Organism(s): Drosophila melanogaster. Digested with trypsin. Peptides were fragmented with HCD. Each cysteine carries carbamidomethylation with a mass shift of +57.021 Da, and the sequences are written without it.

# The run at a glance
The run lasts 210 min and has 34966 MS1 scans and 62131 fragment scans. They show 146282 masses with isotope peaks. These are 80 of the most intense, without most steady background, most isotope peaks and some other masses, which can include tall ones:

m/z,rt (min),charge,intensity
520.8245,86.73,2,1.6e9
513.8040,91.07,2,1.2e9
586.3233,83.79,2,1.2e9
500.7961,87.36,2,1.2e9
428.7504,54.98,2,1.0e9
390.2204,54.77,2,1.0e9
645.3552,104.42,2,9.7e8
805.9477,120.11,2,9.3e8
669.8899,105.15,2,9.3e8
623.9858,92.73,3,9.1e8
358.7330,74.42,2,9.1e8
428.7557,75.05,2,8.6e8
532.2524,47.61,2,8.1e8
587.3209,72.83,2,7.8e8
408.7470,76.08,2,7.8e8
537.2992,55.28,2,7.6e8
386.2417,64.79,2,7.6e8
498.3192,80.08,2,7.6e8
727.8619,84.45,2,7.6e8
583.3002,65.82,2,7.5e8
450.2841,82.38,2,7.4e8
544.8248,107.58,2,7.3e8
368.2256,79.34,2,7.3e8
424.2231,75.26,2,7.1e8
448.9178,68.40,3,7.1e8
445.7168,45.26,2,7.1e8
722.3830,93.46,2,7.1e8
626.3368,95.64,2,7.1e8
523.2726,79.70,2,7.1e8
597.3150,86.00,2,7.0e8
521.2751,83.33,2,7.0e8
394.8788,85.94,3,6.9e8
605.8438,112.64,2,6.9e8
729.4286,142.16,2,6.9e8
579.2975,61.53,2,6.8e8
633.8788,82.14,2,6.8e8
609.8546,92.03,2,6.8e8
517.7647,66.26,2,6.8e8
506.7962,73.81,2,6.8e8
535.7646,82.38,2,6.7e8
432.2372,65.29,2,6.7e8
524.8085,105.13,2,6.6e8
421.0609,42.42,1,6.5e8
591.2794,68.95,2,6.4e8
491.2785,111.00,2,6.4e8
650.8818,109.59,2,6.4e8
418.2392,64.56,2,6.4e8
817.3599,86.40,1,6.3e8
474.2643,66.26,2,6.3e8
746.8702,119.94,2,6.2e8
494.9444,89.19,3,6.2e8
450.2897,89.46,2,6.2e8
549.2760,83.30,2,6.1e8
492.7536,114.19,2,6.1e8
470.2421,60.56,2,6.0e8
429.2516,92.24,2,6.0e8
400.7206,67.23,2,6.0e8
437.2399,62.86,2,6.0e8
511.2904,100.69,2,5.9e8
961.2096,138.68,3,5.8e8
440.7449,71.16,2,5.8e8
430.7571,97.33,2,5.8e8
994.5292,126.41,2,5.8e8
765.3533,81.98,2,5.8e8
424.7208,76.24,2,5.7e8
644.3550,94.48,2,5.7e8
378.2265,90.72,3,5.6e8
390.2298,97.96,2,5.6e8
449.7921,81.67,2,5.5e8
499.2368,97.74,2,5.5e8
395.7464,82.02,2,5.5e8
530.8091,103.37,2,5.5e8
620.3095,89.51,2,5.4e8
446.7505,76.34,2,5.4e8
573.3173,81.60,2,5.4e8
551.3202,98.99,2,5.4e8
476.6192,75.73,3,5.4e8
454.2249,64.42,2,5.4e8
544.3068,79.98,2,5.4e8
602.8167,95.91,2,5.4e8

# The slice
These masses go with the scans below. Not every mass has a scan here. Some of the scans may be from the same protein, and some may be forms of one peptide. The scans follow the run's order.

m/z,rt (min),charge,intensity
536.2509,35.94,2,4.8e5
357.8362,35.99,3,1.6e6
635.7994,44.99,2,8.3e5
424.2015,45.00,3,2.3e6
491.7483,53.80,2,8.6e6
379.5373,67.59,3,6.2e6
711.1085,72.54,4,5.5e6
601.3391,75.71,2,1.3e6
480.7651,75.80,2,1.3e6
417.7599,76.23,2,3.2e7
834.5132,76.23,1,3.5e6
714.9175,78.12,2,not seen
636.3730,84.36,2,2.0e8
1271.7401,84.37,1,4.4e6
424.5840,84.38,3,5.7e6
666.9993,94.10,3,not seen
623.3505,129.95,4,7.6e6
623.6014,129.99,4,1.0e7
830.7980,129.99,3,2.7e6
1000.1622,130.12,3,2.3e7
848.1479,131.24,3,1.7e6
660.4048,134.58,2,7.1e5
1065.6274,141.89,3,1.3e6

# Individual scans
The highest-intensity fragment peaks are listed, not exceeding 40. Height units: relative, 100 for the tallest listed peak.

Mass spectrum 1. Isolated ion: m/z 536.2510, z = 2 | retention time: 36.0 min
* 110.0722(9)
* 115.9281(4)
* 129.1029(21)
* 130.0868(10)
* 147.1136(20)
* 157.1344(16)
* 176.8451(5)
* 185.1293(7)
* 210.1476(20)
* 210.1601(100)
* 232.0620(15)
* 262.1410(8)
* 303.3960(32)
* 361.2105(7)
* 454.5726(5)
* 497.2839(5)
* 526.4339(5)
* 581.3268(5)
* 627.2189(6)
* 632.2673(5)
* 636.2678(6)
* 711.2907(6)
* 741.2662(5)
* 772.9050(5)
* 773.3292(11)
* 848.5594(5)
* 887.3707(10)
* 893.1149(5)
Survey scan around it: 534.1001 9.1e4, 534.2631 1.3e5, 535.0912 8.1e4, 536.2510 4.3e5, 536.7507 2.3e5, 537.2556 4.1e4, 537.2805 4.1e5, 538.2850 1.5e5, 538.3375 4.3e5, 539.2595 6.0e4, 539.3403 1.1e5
Sequences that fit:
1) LANHCDVDK	0.99
Ion assignments:
* 110.0722(9) imm. H
* 115.9281(4) ?
* 129.1029(21) y(1)-H2O
* 130.0868(10) y(1)-NH3
* 147.1136(20) y(1)
* 157.1344(16) a(2)
* 176.8451(5) ?
* 185.1293(7) b(2)
* 210.1476(20) ?
* 210.1601(100) ?
* 232.0620(15) ?
* 262.1410(8) y(2)
* 303.3960(32) ?
* 361.2105(7) y(3)
* 454.5726(5) ?
* 497.2839(5) ?
* 526.4339(5) ?
* 581.3268(5) ?
* 627.2189(6) ?
* 632.2673(5) ?
* 636.2678(6) y(5)
* 711.2907(6) b(6)
* 741.2662(5) ?
* 772.9050(5) ?
* 773.3292(11) y(6)
* 848.5594(5) ?
* 887.3707(10) y(7)
* 893.1149(5) ?

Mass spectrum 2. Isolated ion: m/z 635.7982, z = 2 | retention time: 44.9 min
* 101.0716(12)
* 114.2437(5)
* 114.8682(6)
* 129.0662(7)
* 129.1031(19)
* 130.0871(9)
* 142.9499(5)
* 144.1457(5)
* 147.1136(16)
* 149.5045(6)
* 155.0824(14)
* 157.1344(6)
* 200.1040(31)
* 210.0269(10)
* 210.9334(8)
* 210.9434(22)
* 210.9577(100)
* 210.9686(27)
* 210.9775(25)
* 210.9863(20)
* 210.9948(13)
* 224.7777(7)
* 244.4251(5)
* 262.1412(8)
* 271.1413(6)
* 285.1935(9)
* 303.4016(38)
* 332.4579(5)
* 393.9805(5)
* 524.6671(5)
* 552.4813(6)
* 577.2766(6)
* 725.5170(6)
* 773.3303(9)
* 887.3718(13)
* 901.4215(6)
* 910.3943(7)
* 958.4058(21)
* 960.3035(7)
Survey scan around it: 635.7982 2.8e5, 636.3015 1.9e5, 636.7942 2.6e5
Compared with scan 1, this peptide measures about 199.09 Da heavier. The peaks in common include that scan's y(1), y(2), y(6) and y(7). Moved by the same mass: that scan's b(6) to 910.3943 (b(9) here).
Sequences that fit:
1) GAALANHCDVDK	0.99
Ion assignments:
* 101.0716(12) a(2)
* 114.2437(5) ?
* 114.8682(6) ?
* 129.0662(7) b(2)
* 129.1031(19) y(1)-H2O
* 130.0871(9) y(1)-NH3
* 142.9499(5) ?
* 144.1457(5) ?
* 147.1136(16) y(1)
* 149.5045(6) ?
* 155.0824(14) ?
* 157.1344(6) ?
* 200.1040(31) b(3)
* 210.0269(10) ?
* 210.9334(8) ?
* 210.9434(22) ?
* 210.9577(100) ?
* 210.9686(27) ?
* 210.9775(25) ?
* 210.9863(20) ?
* 210.9948(13) ?
* 224.7777(7) ?
* 244.4251(5) ?
* 262.1412(8) y(2)
* 271.1413(6) ?
* 285.1935(9) ?
* 303.4016(38) ?
* 332.4579(5) ?
* 393.9805(5) ?
* 524.6671(5) ?
* 552.4813(6) ?
* 577.2766(6) ?
* 725.5170(6) ?
* 773.3303(9) y(6)
* 887.3718(13) y(7)
* 901.4215(6) ?
* 910.3943(7) b(9)
* 958.4058(21) y(8)
* 960.3035(7) ?

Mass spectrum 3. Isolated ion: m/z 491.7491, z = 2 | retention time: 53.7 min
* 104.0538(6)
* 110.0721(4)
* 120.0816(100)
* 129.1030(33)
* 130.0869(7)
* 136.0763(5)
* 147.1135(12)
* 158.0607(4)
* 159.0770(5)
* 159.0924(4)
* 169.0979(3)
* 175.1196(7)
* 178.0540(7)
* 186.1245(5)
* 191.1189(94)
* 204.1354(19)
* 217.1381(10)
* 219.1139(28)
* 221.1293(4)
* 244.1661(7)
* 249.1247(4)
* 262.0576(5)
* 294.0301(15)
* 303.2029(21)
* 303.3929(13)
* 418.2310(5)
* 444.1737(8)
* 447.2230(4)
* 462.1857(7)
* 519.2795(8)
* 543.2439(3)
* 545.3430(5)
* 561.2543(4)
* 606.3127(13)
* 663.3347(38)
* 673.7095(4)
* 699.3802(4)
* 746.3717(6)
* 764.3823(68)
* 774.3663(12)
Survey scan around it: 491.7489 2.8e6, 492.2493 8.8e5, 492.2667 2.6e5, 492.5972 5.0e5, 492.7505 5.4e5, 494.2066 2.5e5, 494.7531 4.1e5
Sequences that fit:
1) AFTGSTDVGK	0.99
Ion assignments:
* 104.0538(6) ?
* 110.0721(4) ?
* 120.0816(100) imm. F
* 129.1030(33) y(1)-H2O
* 130.0869(7) y(1)-NH3
* 136.0763(5) ?
* 147.1135(12) y(1)
* 158.0607(4) ?
* 159.0770(5) int(TG)
* 159.0924(4) ?
* 169.0979(3) ?
* 175.1196(7) ?
* 178.0540(7) ?
* 186.1245(5) y(2)-H2O
* 191.1189(94) a(2)
* 204.1354(19) y(2)
* 217.1381(10) ?
* 219.1139(28) b(2)
* 221.1293(4) int(FT-CO)
* 244.1661(7) ?
* 249.1247(4) int(FT)
* 262.0576(5) ?
* 294.0301(15) ?
* 303.2029(21) y(3)
* 303.3929(13) ?
* 418.2310(5) y(4)
* 444.1737(8) ?
* 447.2230(4) y(9)-H2O^2
* 462.1857(7) ?
* 519.2795(8) y(5)
* 543.2439(3) ?
* 545.3430(5) ?
* 561.2543(4) ?
* 606.3127(13) y(6)
* 663.3347(38) y(7)
* 673.7095(4) ?
* 699.3802(4) ?
* 746.3717(6) y(8)-H2O
* 764.3823(68) y(8)
* 774.3663(12) ?

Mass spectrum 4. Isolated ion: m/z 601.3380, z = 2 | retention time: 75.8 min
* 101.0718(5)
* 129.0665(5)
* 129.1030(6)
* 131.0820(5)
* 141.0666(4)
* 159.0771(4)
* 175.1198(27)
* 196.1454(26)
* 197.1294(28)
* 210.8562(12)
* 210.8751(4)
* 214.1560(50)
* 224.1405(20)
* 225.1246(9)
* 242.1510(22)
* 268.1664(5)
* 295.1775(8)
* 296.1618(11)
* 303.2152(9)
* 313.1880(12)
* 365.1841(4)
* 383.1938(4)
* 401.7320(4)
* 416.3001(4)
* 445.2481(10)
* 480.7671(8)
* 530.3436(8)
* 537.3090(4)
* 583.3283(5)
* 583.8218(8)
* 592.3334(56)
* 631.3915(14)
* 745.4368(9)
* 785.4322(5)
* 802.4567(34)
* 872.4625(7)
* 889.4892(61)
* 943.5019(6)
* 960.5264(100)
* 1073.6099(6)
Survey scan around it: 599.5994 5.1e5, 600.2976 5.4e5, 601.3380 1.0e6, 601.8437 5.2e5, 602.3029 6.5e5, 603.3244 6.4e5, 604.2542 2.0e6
Sequences that fit:
1) QLASGNTNLKR	0.99
Ion assignments:
* 101.0718(5) a(1)
* 129.0665(5) ?
* 129.1030(6) ?
* 131.0820(5) int(AS-CO)
* 141.0666(4) int(AS-H2O)
* 159.0771(4) int(AS)
* 175.1198(27) y(1)
* 196.1454(26) ?
* 197.1294(28) ?
* 210.8562(12) ?
* 210.8751(4) ?
* 214.1560(50) a(2)
* 224.1405(20) b(2)-H2O
* 225.1246(9) b(2)-NH3
* 242.1510(22) b(2)
* 268.1664(5) ?
* 295.1775(8) b(3)-H2O
* 296.1618(11) b(3)-NH3
* 303.2152(9) y(2)
* 313.1880(12) b(3)
* 365.1841(4) ?
* 383.1938(4) b(4)-NH3
* 401.7320(4) y(7)^2
* 416.3001(4) y(3)
* 445.2481(10) y(8)^2
* 480.7671(8) y(9)^2
* 530.3436(8) y(4)
* 537.3090(4) y(10)^2
* 583.3283(5) ?
* 583.8218(8) ?
* 592.3334(56) precursor-H2O^2
* 631.3915(14) y(5)
* 745.4368(9) y(6)
* 785.4322(5) y(7)-NH3
* 802.4567(34) y(7)
* 872.4625(7) y(8)-NH3
* 889.4892(61) y(8)
* 943.5019(6) y(9)-NH3
* 960.5264(100) y(9)
* 1073.6099(6) y(10)

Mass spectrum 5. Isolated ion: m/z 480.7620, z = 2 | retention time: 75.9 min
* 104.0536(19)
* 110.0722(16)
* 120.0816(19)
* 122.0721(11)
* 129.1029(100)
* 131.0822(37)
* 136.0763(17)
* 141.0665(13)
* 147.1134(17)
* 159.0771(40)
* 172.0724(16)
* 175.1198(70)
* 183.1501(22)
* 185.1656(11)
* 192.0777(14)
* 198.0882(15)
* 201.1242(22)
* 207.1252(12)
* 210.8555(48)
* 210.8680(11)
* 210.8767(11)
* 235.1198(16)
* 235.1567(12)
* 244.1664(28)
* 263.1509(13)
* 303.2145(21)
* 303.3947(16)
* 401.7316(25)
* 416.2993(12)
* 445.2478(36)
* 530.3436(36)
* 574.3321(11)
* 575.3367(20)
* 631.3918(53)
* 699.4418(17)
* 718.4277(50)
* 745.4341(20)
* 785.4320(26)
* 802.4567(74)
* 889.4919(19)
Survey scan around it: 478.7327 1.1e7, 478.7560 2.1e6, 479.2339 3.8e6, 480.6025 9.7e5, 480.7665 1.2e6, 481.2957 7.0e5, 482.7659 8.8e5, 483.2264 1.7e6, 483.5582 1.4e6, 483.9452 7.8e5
Against scan 4, this peptide measures about 241.15 Da lighter. Recurring here: that scan's y(3), y(4), y(5), y(6), y(7), y(7)^2, y(8) and y(8)^2.
Sequences that fit:
1) ASGNTNLKR	0.90
Ion assignments:
* 104.0536(19) ?
* 110.0722(16) ?
* 120.0816(19) ?
* 122.0721(11) ?
* 129.1029(100) ?
* 131.0822(37) a(2)
* 136.0763(17) ?
* 141.0665(13) b(2)-H2O
* 147.1134(17) ?
* 159.0771(40) b(2)
* 172.0724(16) int(GN)
* 175.1198(70) y(1)
* 183.1501(22) ?
* 185.1656(11) ?
* 192.0777(14) ?
* 198.0882(15) b(3)-H2O
* 201.1242(22) ?
* 207.1252(12) ?
* 210.8555(48) ?
* 210.8680(11) ?
* 210.8767(11) ?
* 235.1198(16) ?
* 235.1567(12) ?
* 244.1664(28) ?
* 263.1509(13) ?
* 303.2145(21) y(2)
* 303.3947(16) ?
* 401.7316(25) y(7)^2
* 416.2993(12) y(3)
* 445.2478(36) y(8)^2
* 530.3436(36) y(4)
* 574.3321(11) ?
* 575.3367(20) ?
* 631.3918(53) y(5)
* 699.4418(17) ?
* 718.4277(50) ?
* 745.4341(20) y(6)
* 785.4320(26) y(7)-NH3
* 802.4567(74) y(7)
* 889.4919(19) y(8)

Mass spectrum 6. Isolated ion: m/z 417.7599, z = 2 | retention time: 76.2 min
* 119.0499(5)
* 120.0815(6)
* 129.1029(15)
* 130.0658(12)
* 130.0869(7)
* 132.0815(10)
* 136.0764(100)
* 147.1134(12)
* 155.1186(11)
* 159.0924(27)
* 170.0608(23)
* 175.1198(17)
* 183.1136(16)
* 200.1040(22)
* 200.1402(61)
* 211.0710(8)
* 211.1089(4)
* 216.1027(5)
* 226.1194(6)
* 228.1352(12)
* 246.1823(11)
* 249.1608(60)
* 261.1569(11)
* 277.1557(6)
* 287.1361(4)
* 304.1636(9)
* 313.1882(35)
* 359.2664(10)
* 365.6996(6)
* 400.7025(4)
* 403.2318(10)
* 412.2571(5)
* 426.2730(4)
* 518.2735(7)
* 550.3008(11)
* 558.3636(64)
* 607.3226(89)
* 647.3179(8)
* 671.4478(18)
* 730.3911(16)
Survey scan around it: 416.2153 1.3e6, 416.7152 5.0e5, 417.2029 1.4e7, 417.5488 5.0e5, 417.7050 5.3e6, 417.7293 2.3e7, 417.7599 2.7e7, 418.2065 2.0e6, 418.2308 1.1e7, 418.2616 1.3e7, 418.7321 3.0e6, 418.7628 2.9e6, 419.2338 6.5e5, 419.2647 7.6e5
Sequences that fit:
1) YIAQLVK	0.98
Ion assignments:
* 119.0499(5) ?
* 120.0815(6) ?
* 129.1029(15) y(1)-H2O
* 130.0658(12) ?
* 130.0869(7) y(1)-NH3
* 132.0815(10) ?
* 136.0764(100) imm. Y
* 147.1134(12) y(1)
* 155.1186(11) ?
* 159.0924(27) ?
* 170.0608(23) ?
* 175.1198(17) ?
* 183.1136(16) ?
* 200.1040(22) ?
* 200.1402(61) ?
* 211.0710(8) ?
* 211.1089(4) ?
* 216.1027(5) ?
* 226.1194(6) ?
* 228.1352(12) ?
* 246.1823(11) y(2)
* 249.1608(60) a(2)
* 261.1569(11) ?
* 277.1557(6) b(2)
* 287.1361(4) ?
* 304.1636(9) ?
* 313.1882(35) int(IAQ)
* 359.2664(10) y(3)
* 365.6996(6) ?
* 400.7025(4) ?
* 403.2318(10) ?
* 412.2571(5) int(AQLV)
* 426.2730(4) int(IAQL)
* 518.2735(7) ?
* 550.3008(11) ?
* 558.3636(64) y(5)
* 607.3226(89) ?
* 647.3179(8) ?
* 671.4478(18) y(6)
* 730.3911(16) ?

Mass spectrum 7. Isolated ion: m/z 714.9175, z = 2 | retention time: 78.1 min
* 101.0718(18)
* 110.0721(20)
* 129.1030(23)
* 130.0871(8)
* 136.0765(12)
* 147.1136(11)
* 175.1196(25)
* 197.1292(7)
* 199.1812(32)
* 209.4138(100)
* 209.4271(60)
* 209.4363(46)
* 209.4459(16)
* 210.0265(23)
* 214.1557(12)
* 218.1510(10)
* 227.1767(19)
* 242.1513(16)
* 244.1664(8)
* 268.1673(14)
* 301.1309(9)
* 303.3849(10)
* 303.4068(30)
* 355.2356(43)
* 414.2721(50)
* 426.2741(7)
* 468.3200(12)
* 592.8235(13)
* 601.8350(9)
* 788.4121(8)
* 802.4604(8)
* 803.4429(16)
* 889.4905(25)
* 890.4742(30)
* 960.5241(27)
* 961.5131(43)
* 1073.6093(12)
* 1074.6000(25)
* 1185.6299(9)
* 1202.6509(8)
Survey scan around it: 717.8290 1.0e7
Sequences that fit:
1) LIQLASGNTN(+0.98)LKR	0.50
2) LIQLASGN(+0.98)TNLKR	0.40
The doubt is over which residue is modified.
Ion assignments (top candidate):
* 101.0718(18) imm. Q
* 110.0721(20) ?
* 129.1030(23) ?
* 130.0871(8) ?
* 136.0765(12) ?
* 147.1136(11) ?
* 175.1196(25) y(1)
* 197.1292(7) ?
* 199.1812(32) a(2)
* 209.4138(100) ?
* 209.4271(60) ?
* 209.4363(46) ?
* 209.4459(16) ?
* 210.0265(23) ?
* 214.1557(12) ?
* 218.1510(10) ?
* 227.1767(19) b(2)
* 242.1513(16) ?
* 244.1664(8) ?
* 268.1673(14) ?
* 301.1309(9) ?
* 303.3849(10) ?
* 303.4068(30) ?
* 355.2356(43) b(3)
* 414.2721(50) ?
* 426.2741(7) int(IQLA)
* 468.3200(12) b(4)
* 592.8235(13) y(11)-H2O^2
* 601.8350(9) y(11)^2
* 788.4121(8) ?
* 802.4604(8) ?
* 803.4429(16) y(7)
* 889.4905(25) ?
* 890.4742(30) y(8)
* 960.5241(27) ?
* 961.5131(43) y(9)
* 1073.6093(12) ?
* 1074.6000(25) y(10)
* 1185.6299(9) y(11)-NH3
* 1202.6509(8) y(11)

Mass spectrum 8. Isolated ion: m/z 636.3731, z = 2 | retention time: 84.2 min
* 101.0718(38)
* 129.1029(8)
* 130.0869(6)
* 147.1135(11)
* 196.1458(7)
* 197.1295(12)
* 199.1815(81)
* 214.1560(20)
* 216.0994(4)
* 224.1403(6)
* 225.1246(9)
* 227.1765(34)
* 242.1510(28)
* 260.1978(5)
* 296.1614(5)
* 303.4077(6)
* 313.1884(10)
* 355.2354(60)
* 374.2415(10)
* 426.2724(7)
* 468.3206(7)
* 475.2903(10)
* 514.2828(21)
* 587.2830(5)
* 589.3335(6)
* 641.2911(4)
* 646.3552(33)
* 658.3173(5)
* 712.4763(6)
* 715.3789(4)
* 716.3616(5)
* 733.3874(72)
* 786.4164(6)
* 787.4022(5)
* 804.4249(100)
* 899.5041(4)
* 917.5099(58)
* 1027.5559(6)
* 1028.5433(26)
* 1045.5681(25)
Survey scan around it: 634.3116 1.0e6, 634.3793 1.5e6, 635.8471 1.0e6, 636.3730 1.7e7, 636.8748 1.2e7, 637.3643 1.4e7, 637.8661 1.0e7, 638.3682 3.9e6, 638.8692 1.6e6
Sequences that fit:
1) LIQLASGNTNLK	0.99
Ion assignments:
* 101.0718(38) imm. Q
* 129.1029(8) y(1)-H2O
* 130.0869(6) y(1)-NH3
* 147.1135(11) y(1)
* 196.1458(7) ?
* 197.1295(12) ?
* 199.1815(81) a(2)
* 214.1560(20) int(IQ-CO)
* 216.0994(4) int(NT)
* 224.1403(6) ?
* 225.1246(9) ?
* 227.1765(34) b(2)
* 242.1510(28) int(IQ)
* 260.1978(5) y(2)
* 296.1614(5) ?
* 303.4077(6) ?
* 313.1884(10) int(QLA)
* 355.2354(60) b(3)
* 374.2415(10) y(3)
* 426.2724(7) int(IQLA)
* 468.3206(7) b(4)
* 475.2903(10) y(4)
* 514.2828(21) y(10)-H2O^2
* 587.2830(5) ?
* 589.3335(6) y(5)
* 641.2911(4) ?
* 646.3552(33) y(6)
* 658.3173(5) ?
* 712.4763(6) ?
* 715.3789(4) y(7)-H2O
* 716.3616(5) y(7)-NH3
* 733.3874(72) y(7)
* 786.4164(6) y(8)-H2O
* 787.4022(5) y(8)-NH3
* 804.4249(100) y(8)
* 899.5041(4) y(9)-H2O
* 917.5099(58) y(9)
* 1027.5559(6) y(10)-H2O
* 1028.5433(26) y(10)-NH3
* 1045.5681(25) y(10)

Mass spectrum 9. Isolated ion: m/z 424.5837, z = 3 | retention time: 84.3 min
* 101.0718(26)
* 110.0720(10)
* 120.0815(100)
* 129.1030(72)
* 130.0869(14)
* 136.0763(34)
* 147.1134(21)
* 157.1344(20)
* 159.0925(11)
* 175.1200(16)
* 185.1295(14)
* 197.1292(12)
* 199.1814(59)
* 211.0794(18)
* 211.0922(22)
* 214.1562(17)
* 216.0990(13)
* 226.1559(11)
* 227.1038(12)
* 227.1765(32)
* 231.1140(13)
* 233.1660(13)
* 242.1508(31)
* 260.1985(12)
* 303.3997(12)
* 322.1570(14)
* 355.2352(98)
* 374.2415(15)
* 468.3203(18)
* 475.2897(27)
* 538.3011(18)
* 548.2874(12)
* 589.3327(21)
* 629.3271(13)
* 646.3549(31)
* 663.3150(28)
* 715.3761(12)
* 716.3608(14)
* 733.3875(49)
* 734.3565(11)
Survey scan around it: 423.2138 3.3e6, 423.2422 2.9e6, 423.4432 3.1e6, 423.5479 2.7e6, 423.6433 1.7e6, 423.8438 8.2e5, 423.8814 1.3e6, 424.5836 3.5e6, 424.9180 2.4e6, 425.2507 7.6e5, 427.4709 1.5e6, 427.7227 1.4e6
Same neutral mass as scan 8, at another charge and at about the same time. Recurring here: that scan's b(4), y(1), y(2), y(3), y(4), y(5), y(6) and y(7).
Sequences that fit:
1) LIQLASGNTNLK	0.99
Ion assignments:
* 101.0718(26) imm. Q
* 110.0720(10) ?
* 120.0815(100) ?
* 129.1030(72) y(1)-H2O
* 130.0869(14) y(1)-NH3
* 136.0763(34) ?
* 147.1134(21) y(1)
* 157.1344(20) int(LA-CO)
* 159.0925(11) ?
* 175.1200(16) ?
* 185.1295(14) int(LA)
* 197.1292(12) ?
* 199.1814(59) a(2)
* 211.0794(18) ?
* 211.0922(22) ?
* 214.1562(17) int(IQ-CO)
* 216.0990(13) int(NT)
* 226.1559(11) ?
* 227.1038(12) ?
* 227.1765(32) b(2)
* 231.1140(13) ?
* 233.1660(13) ?
* 242.1508(31) int(IQ)
* 260.1985(12) y(2)
* 303.3997(12) ?
* 322.1570(14) ?
* 355.2352(98) b(3)
* 374.2415(15) y(3)
* 468.3203(18) b(4)
* 475.2897(27) y(4)
* 538.3011(18) ?
* 548.2874(12) ?
* 589.3327(21) y(5)
* 629.3271(13) y(6)-NH3
* 646.3549(31) y(6)
* 663.3150(28) ?
* 715.3761(12) y(7)-H2O
* 716.3608(14) y(7)-NH3
* 733.3875(49) y(7)
* 734.3565(11) ?

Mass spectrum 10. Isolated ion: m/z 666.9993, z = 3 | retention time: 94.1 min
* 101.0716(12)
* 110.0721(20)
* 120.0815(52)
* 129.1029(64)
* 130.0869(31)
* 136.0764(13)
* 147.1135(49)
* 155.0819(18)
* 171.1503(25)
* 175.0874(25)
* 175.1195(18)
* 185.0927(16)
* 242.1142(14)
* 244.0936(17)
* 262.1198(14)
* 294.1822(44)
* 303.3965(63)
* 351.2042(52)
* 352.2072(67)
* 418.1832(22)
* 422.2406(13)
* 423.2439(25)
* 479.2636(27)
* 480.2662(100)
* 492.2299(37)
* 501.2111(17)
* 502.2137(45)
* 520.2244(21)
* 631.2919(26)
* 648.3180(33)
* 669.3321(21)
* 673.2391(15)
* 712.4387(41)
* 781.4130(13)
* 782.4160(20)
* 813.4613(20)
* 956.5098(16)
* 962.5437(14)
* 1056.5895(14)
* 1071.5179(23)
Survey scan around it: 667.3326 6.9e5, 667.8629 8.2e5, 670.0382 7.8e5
Sequences that fit:
1) VVPGFGTAGAALANHCDVDK	0.50
Ion assignments:
* 101.0716(12) ?
* 110.0721(20) imm. H
* 120.0815(52) imm. F
* 129.1029(64) y(1)-H2O
* 130.0869(31) y(1)-NH3
* 136.0764(13) ?
* 147.1135(49) y(1)
* 155.0819(18) ?
* 171.1503(25) a(2)
* 175.0874(25) ?
* 175.1195(18) ?
* 185.0927(16) ?
* 242.1142(14) ?
* 244.0936(17) ?
* 262.1198(14) ?
* 294.1822(44) ?
* 303.3965(63) ?
* 351.2042(52) ?
* 352.2072(67) ?
* 418.1832(22) ?
* 422.2406(13) ?
* 423.2439(25) ?
* 479.2636(27) ?
* 480.2662(100) ?
* 492.2299(37) ?
* 501.2111(17) ?
* 502.2137(45) ?
* 520.2244(21) ?
* 631.2919(26) ?
* 648.3180(33) ?
* 669.3321(21) ?
* 673.2391(15) ?
* 712.4387(41) ?
* 781.4130(13) ?
* 782.4160(20) ?
* 813.4613(20) ?
* 956.5098(16) ?
* 962.5437(14) ?
* 1056.5895(14) ?
* 1071.5179(23) ?

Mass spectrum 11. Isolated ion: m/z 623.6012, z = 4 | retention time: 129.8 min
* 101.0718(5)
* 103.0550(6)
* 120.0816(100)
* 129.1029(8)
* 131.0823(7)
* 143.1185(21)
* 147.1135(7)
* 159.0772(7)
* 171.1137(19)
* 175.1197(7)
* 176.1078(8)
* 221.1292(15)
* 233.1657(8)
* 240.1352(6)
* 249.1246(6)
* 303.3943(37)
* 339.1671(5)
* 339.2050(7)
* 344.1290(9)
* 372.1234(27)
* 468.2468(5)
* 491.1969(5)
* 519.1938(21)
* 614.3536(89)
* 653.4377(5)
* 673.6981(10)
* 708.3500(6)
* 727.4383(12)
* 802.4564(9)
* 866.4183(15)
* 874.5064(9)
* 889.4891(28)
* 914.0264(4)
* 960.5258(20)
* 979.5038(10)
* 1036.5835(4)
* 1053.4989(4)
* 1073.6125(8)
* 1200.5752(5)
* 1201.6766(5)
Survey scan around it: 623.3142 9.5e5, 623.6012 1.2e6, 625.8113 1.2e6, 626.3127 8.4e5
Sequences that fit:
1) VAFTGSTDVGKLIQLASGNTNLKR via the M+1 peak	0.90
Ion assignments:
* 101.0718(5) imm. Q
* 103.0550(6) ?
* 120.0816(100) imm. F
* 129.1029(8) ?
* 131.0823(7) int(TG-CO)
* 143.1185(21) a(2)
* 147.1135(7) ?
* 159.0772(7) int(TG)
* 171.1137(19) b(2)
* 175.1197(7) y(1)
* 176.1078(8) ?
* 221.1292(15) int(FT-CO)
* 233.1657(8) ?
* 240.1352(6) ?
* 249.1246(6) int(FT)
* 303.3943(37) ?
* 339.1671(5) ?
* 339.2050(7) ?
* 344.1290(9) ?
* 372.1234(27) ?
* 468.2468(5) ?
* 491.1969(5) ?
* 519.1938(21) ?
* 614.3536(89) ?
* 653.4377(5) ?
* 673.6981(10) ?
* 708.3500(6) ?
* 727.4383(12) ?
* 802.4564(9) y(7)
* 866.4183(15) ?
* 874.5064(9) ?
* 889.4891(28) y(8)
* 914.0264(4) y(17)^2
* 960.5258(20) y(9)
* 979.5038(10) ?
* 1036.5835(4) y(20)^2
* 1053.4989(4) ?
* 1073.6125(8) y(10)
* 1200.5752(5) ?
* 1201.6766(5) y(11)

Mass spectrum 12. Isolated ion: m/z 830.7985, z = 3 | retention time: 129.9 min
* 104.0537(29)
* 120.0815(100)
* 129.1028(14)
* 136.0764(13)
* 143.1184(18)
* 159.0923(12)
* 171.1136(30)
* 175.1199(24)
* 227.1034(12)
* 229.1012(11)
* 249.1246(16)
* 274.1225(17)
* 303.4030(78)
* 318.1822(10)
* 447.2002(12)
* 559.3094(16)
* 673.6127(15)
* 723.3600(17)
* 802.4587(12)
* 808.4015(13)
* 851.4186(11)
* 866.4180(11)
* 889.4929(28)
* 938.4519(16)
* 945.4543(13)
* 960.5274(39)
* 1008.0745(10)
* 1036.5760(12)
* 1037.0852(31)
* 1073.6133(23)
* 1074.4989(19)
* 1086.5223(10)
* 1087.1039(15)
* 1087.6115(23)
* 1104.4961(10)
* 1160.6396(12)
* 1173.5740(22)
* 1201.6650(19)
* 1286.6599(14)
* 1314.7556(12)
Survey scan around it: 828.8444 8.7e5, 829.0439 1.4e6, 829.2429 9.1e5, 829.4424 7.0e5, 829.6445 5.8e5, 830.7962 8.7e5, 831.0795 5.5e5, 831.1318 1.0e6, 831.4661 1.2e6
Compared with scan 4, the neutral mass is about 1288.71 Da heavier. Recurring here: scan 4's y(1), y(7), y(8), y(9) and y(10).
Sequences that fit:
1) VAFTGSTDVGKLIQLASGNTNLKR	0.90
Ion assignments:
* 104.0537(29) ?
* 120.0815(100) imm. F
* 129.1028(14) ?
* 136.0764(13) ?
* 143.1184(18) a(2)
* 159.0923(12) ?
* 171.1136(30) b(2)
* 175.1199(24) y(1)
* 227.1034(12) ?
* 229.1012(11) ?
* 249.1246(16) int(FT)
* 274.1225(17) ?
* 303.4030(78) ?
* 318.1822(10) b(3)
* 447.2002(12) ?
* 559.3094(16) ?
* 673.6127(15) ?
* 723.3600(17) ?
* 802.4587(12) y(7)
* 808.4015(13) ?
* 851.4186(11) ?
* 866.4180(11) ?
* 889.4929(28) y(8)
* 938.4519(16) ?
* 945.4543(13) ?
* 960.5274(39) y(9)
* 1008.0745(10) y(19)^2
* 1036.5760(12) y(20)^2
* 1037.0852(31) ?
* 1073.6133(23) y(10)
* 1074.4989(19) ?
* 1086.5223(10) ?
* 1087.1039(15) y(21)^2
* 1087.6115(23) y(21)^2 13C
* 1104.4961(10) ?
* 1160.6396(12) y(22)^2
* 1173.5740(22) ?
* 1201.6650(19) y(11)
* 1286.6599(14) ?
* 1314.7556(12) y(12)

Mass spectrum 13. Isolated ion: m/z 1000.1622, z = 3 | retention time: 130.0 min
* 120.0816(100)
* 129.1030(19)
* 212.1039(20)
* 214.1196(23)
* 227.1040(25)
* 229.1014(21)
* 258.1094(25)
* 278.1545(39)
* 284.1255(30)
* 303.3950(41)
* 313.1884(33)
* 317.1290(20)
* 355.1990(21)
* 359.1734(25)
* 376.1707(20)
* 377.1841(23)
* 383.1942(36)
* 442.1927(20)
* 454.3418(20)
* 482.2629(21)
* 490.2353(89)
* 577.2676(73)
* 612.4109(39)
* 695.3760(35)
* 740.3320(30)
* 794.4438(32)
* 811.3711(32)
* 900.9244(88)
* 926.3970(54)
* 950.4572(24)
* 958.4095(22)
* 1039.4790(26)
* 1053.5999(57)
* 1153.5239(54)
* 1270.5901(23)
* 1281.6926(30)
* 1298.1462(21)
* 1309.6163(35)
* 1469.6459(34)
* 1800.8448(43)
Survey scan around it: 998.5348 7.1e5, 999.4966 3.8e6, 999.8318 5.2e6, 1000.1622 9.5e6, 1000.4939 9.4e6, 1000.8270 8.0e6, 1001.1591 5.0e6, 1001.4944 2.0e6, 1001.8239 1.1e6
Sequences that fit:
1) EAGFPEGVVNVVPGFGTAGAALANHCDVDK	0.60
Ion assignments:
* 120.0816(100) imm. F
* 129.1030(19) y(1)-H2O
* 212.1039(20) ?
* 214.1196(23) ?
* 227.1040(25) ?
* 229.1014(21) ?
* 258.1094(25) b(3)
* 278.1545(39) ?
* 284.1255(30) int(PEG)
* 303.3950(41) ?
* 313.1884(33) int(VVN)
* 317.1290(20) ?
* 355.1990(21) ?
* 359.1734(25) int(PGFG)
* 376.1707(20) ?
* 377.1841(23) int(FGTA)
* 383.1942(36) int(PEGV)
* 442.1927(20) ?
* 454.3418(20) ?
* 482.2629(21) int(PEGVV)
* 490.2353(89) ?
* 577.2676(73) ?
* 612.4109(39) ?
* 695.3760(35) ?
* 740.3320(30) ?
* 794.4438(32) ?
* 811.3711(32) ?
* 900.9244(88) y(18)^2
* 926.3970(54) ?
* 950.4572(24) y(19)^2
* 958.4095(22) y(8)
* 1039.4790(26) ?
* 1053.5999(57) ?
* 1153.5239(54) ?
* 1270.5901(23) y(12)
* 1281.6926(30) ?
* 1298.1462(21) ?
* 1309.6163(35) ?
* 1469.6459(34) ?
* 1800.8448(43) y(18)

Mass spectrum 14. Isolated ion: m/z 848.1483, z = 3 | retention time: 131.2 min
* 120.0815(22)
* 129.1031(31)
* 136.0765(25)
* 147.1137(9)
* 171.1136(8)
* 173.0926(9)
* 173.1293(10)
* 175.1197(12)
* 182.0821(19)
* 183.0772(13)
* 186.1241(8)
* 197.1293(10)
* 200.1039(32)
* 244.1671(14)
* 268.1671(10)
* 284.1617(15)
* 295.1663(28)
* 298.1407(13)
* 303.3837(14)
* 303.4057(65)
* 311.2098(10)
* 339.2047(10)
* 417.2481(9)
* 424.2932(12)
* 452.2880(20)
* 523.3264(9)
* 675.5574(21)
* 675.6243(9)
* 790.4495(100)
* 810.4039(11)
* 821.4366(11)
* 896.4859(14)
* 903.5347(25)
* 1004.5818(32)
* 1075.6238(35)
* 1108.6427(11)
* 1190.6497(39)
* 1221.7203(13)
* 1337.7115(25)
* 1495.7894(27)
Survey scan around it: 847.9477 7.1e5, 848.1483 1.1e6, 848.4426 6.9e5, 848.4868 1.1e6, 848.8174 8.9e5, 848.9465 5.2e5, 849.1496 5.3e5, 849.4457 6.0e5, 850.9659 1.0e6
Sequences that fit:
1) LGPALATGNTIVLKPAEQTSLTALY	0.90
Ion assignments:
* 120.0815(22) ?
* 129.1031(31) ?
* 136.0765(25) imm. Y
* 147.1137(9) ?
* 171.1136(8) b(2)
* 173.0926(9) ?
* 173.1293(10) ?
* 175.1197(12) ?
* 182.0821(19) y(1)
* 183.0772(13) ?
* 186.1241(8) ?
* 197.1293(10) ?
* 200.1039(32) ?
* 244.1671(14) ?
* 268.1671(10) b(3)
* 284.1617(15) ?
* 295.1663(28) y(2)
* 298.1407(13) int(PAE)
* 303.3837(14) ?
* 303.4057(65) ?
* 311.2098(10) a(4)
* 339.2047(10) b(4)
* 417.2481(9) ?
* 424.2932(12) a(5)
* 452.2880(20) b(5)
* 523.3264(9) b(6)
* 675.5574(21) ?
* 675.6243(9) ?
* 790.4495(100) ?
* 810.4039(11) ?
* 821.4366(11) ?
* 896.4859(14) b(10)
* 903.5347(25) ?
* 1004.5818(32) ?
* 1075.6238(35) ?
* 1108.6427(11) b(12)
* 1190.6497(39) ?
* 1221.7203(13) b(13)
* 1337.7115(25) ?
* 1495.7894(27) ?

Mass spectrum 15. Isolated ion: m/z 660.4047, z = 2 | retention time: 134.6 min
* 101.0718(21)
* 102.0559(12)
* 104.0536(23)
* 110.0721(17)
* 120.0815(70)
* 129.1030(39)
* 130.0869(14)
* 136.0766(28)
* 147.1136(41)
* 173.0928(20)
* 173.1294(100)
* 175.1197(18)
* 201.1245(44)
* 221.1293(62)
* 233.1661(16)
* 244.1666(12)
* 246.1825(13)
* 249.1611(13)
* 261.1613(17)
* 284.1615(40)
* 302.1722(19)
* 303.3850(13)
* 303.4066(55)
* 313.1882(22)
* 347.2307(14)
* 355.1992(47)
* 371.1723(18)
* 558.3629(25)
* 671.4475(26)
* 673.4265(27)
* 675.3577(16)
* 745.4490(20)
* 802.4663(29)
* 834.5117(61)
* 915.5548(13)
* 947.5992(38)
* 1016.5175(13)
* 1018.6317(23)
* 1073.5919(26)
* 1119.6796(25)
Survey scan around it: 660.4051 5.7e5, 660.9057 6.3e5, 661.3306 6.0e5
Against scan 6, this peptide measures about 485.29 Da heavier. Recurring here: scan 6's y(1), y(2), y(5) and y(6).
Sequences that fit:
1) SLTALYIAQLVK	0.99
Ion assignments:
* 101.0718(21) imm. Q
* 102.0559(12) ?
* 104.0536(23) ?
* 110.0721(17) ?
* 120.0815(70) ?
* 129.1030(39) y(1)-H2O
* 130.0869(14) y(1)-NH3
* 136.0766(28) imm. Y
* 147.1136(41) y(1)
* 173.0928(20) int(TA)
* 173.1294(100) a(2)
* 175.1197(18) ?
* 201.1245(44) b(2)
* 221.1293(62) ?
* 233.1661(16) ?
* 244.1666(12) ?
* 246.1825(13) y(2)
* 249.1611(13) ?
* 261.1613(17) ?
* 284.1615(40) b(3)-H2O
* 302.1722(19) b(3)
* 303.3850(13) ?
* 303.4066(55) ?
* 313.1882(22) int(IAQ)
* 347.2307(14) ?
* 355.1992(47) b(4)-H2O
* 371.1723(18) ?
* 558.3629(25) y(5)
* 671.4475(26) y(6)
* 673.4265(27) ?
* 675.3577(16) ?
* 745.4490(20) ?
* 802.4663(29) ?
* 834.5117(61) y(7)
* 915.5548(13) ?
* 947.5992(38) y(8)
* 1016.5175(13) ?
* 1018.6317(23) y(9)
* 1073.5919(26) ?
* 1119.6796(25) y(10)

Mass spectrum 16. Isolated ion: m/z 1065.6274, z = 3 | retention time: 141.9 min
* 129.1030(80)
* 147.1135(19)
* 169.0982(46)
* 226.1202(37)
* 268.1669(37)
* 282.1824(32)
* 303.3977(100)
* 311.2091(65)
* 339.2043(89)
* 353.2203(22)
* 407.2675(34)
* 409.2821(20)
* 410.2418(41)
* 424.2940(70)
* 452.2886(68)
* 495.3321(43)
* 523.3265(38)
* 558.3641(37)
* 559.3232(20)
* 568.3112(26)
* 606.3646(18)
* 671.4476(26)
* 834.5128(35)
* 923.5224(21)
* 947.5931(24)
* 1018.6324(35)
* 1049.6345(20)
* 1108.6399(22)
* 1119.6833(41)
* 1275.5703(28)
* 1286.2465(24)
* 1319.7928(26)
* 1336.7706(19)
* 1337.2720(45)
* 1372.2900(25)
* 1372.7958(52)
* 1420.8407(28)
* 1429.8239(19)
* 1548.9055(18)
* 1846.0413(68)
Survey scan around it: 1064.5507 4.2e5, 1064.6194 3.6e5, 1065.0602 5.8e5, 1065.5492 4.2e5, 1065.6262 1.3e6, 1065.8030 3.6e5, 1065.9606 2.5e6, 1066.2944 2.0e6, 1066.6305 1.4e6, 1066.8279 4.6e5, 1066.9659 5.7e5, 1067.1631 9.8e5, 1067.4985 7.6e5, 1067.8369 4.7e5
Against scan 14, the neutral mass is about 652.44 Da heavier. The peaks in common include scan 14's b(3), b(4), b(5), b(6) and b(12). Shifted by that mass: scan 14's y(1) to 834.5128 (y(7) here), y(2) to 947.5931 (y(8) here).
Sequences that fit:
1) LGPALATGNTIVLKPAEQTSLTALYIAQLVK	0.99
Ion assignments:
* 129.1030(80) y(1)-H2O
* 147.1135(19) y(1)
* 169.0982(46) int(PA)
* 226.1202(37) int(GPA)
* 268.1669(37) b(3)
* 282.1824(32) int(PAL)
* 303.3977(100) ?
* 311.2091(65) a(4)
* 339.2043(89) b(4)
* 353.2203(22) int(PALA)
* 407.2675(34) ?
* 409.2821(20) ?
* 410.2418(41) ?
* 424.2940(70) a(5)
* 452.2886(68) b(5)
* 495.3321(43) a(6)
* 523.3265(38) b(6)
* 558.3641(37) y(5)
* 559.3232(20) ?
* 568.3112(26) ?
* 606.3646(18) b(7)-H2O
* 671.4476(26) y(6)
* 834.5128(35) y(7)
* 923.5224(21) y(17)^2
* 947.5931(24) y(8)
* 1018.6324(35) y(9)
* 1049.6345(20) ?
* 1108.6399(22) b(12)
* 1119.6833(41) y(10)
* 1275.5703(28) ?
* 1286.2465(24) y(24)^2
* 1319.7928(26) y(12)
* 1336.7706(19) y(25)^2
* 1337.2720(45) y(25)^2 13C
* 1372.2900(25) y(26)^2
* 1372.7958(52) y(26)^2 13C
* 1420.8407(28) y(13)
* 1429.8239(19) ?
* 1548.9055(18) y(14)
* 1846.0413(68) y(17)

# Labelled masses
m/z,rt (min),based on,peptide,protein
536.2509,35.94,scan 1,LANHCDVDK,aldehyde dehydrogenase (NAD(+)) (Q4QPQ0)
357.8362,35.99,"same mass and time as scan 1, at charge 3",LANHCDVDK,aldehyde dehydrogenase (NAD(+)) (Q4QPQ0)
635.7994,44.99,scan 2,GAALANHCDVDK,aldehyde dehydrogenase (NAD(+)) (Q4QPQ0)
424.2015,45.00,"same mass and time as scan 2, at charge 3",GAALANHCDVDK,aldehyde dehydrogenase (NAD(+)) (Q4QPQ0)
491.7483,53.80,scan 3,AFTGSTDVGK,aldehyde dehydrogenase (NAD(+)) (Q4QPQ0)
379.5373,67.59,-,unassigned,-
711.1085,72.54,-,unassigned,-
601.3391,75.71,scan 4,QLASGNTNLKR,aldehyde dehydrogenase (NAD(+)) (Q4QPQ0)
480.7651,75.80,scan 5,ASGNTNLKR,aldehyde dehydrogenase (NAD(+)) (Q4QPQ0)
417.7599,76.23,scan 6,YIAQLVK,aldehyde dehydrogenase (NAD(+)) (Q4QPQ0)
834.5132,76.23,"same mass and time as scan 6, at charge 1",YIAQLVK,aldehyde dehydrogenase (NAD(+)) (Q4QPQ0)
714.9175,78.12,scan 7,LIQLASGNTN(+0.98)LKR (site uncertain),aldehyde dehydrogenase (NAD(+)) (Q4QPQ0)
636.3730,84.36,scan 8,LIQLASGNTNLK,aldehyde dehydrogenase (NAD(+)) (Q4QPQ0)
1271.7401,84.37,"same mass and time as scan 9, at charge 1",LIQLASGNTNLK,aldehyde dehydrogenase (NAD(+)) (Q4QPQ0)
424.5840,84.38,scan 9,LIQLASGNTNLK,aldehyde dehydrogenase (NAD(+)) (Q4QPQ0)
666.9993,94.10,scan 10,VVPGFGTAGAALANHCDVDK (uncertain),"aldehyde dehydrogenase (NAD(+)) (Q4QPQ0), if the peptide is right"
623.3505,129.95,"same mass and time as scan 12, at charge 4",VAFTGSTDVGKLIQLASGNTNLKR,aldehyde dehydrogenase (NAD(+)) (Q4QPQ0)
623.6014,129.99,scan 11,VAFTGSTDVGKLIQLASGNTNLKR via the M+1 peak,aldehyde dehydrogenase (NAD(+)) (Q4QPQ0)
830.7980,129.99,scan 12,VAFTGSTDVGKLIQLASGNTNLKR,aldehyde dehydrogenase (NAD(+)) (Q4QPQ0)
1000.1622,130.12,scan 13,EAGFPEGVVNVVPGFGTAGAALANHCDVDK (uncertain),"aldehyde dehydrogenase (NAD(+)) (Q4QPQ0), if the peptide is right"
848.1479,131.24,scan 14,LGPALATGNTIVLKPAEQTSLTALY,aldehyde dehydrogenase (NAD(+)) (Q4QPQ0)
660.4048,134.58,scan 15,SLTALYIAQLVK,aldehyde dehydrogenase (NAD(+)) (Q4QPQ0)
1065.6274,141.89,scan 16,LGPALATGNTIVLKPAEQTSLTALYIAQLVK,aldehyde dehydrogenase (NAD(+)) (Q4QPQ0)

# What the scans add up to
- Scans 1, 2, 3, 4, 5, 6, 7, 8, 9, 11, 12, 14, 15 and 16: 12 peptides of aldehyde dehydrogenase (NAD(+)) (Q4QPQ0). These scans cover residues 242-272 and 291-326 of its 563 residues. Scans 10 and 13 may belong here too.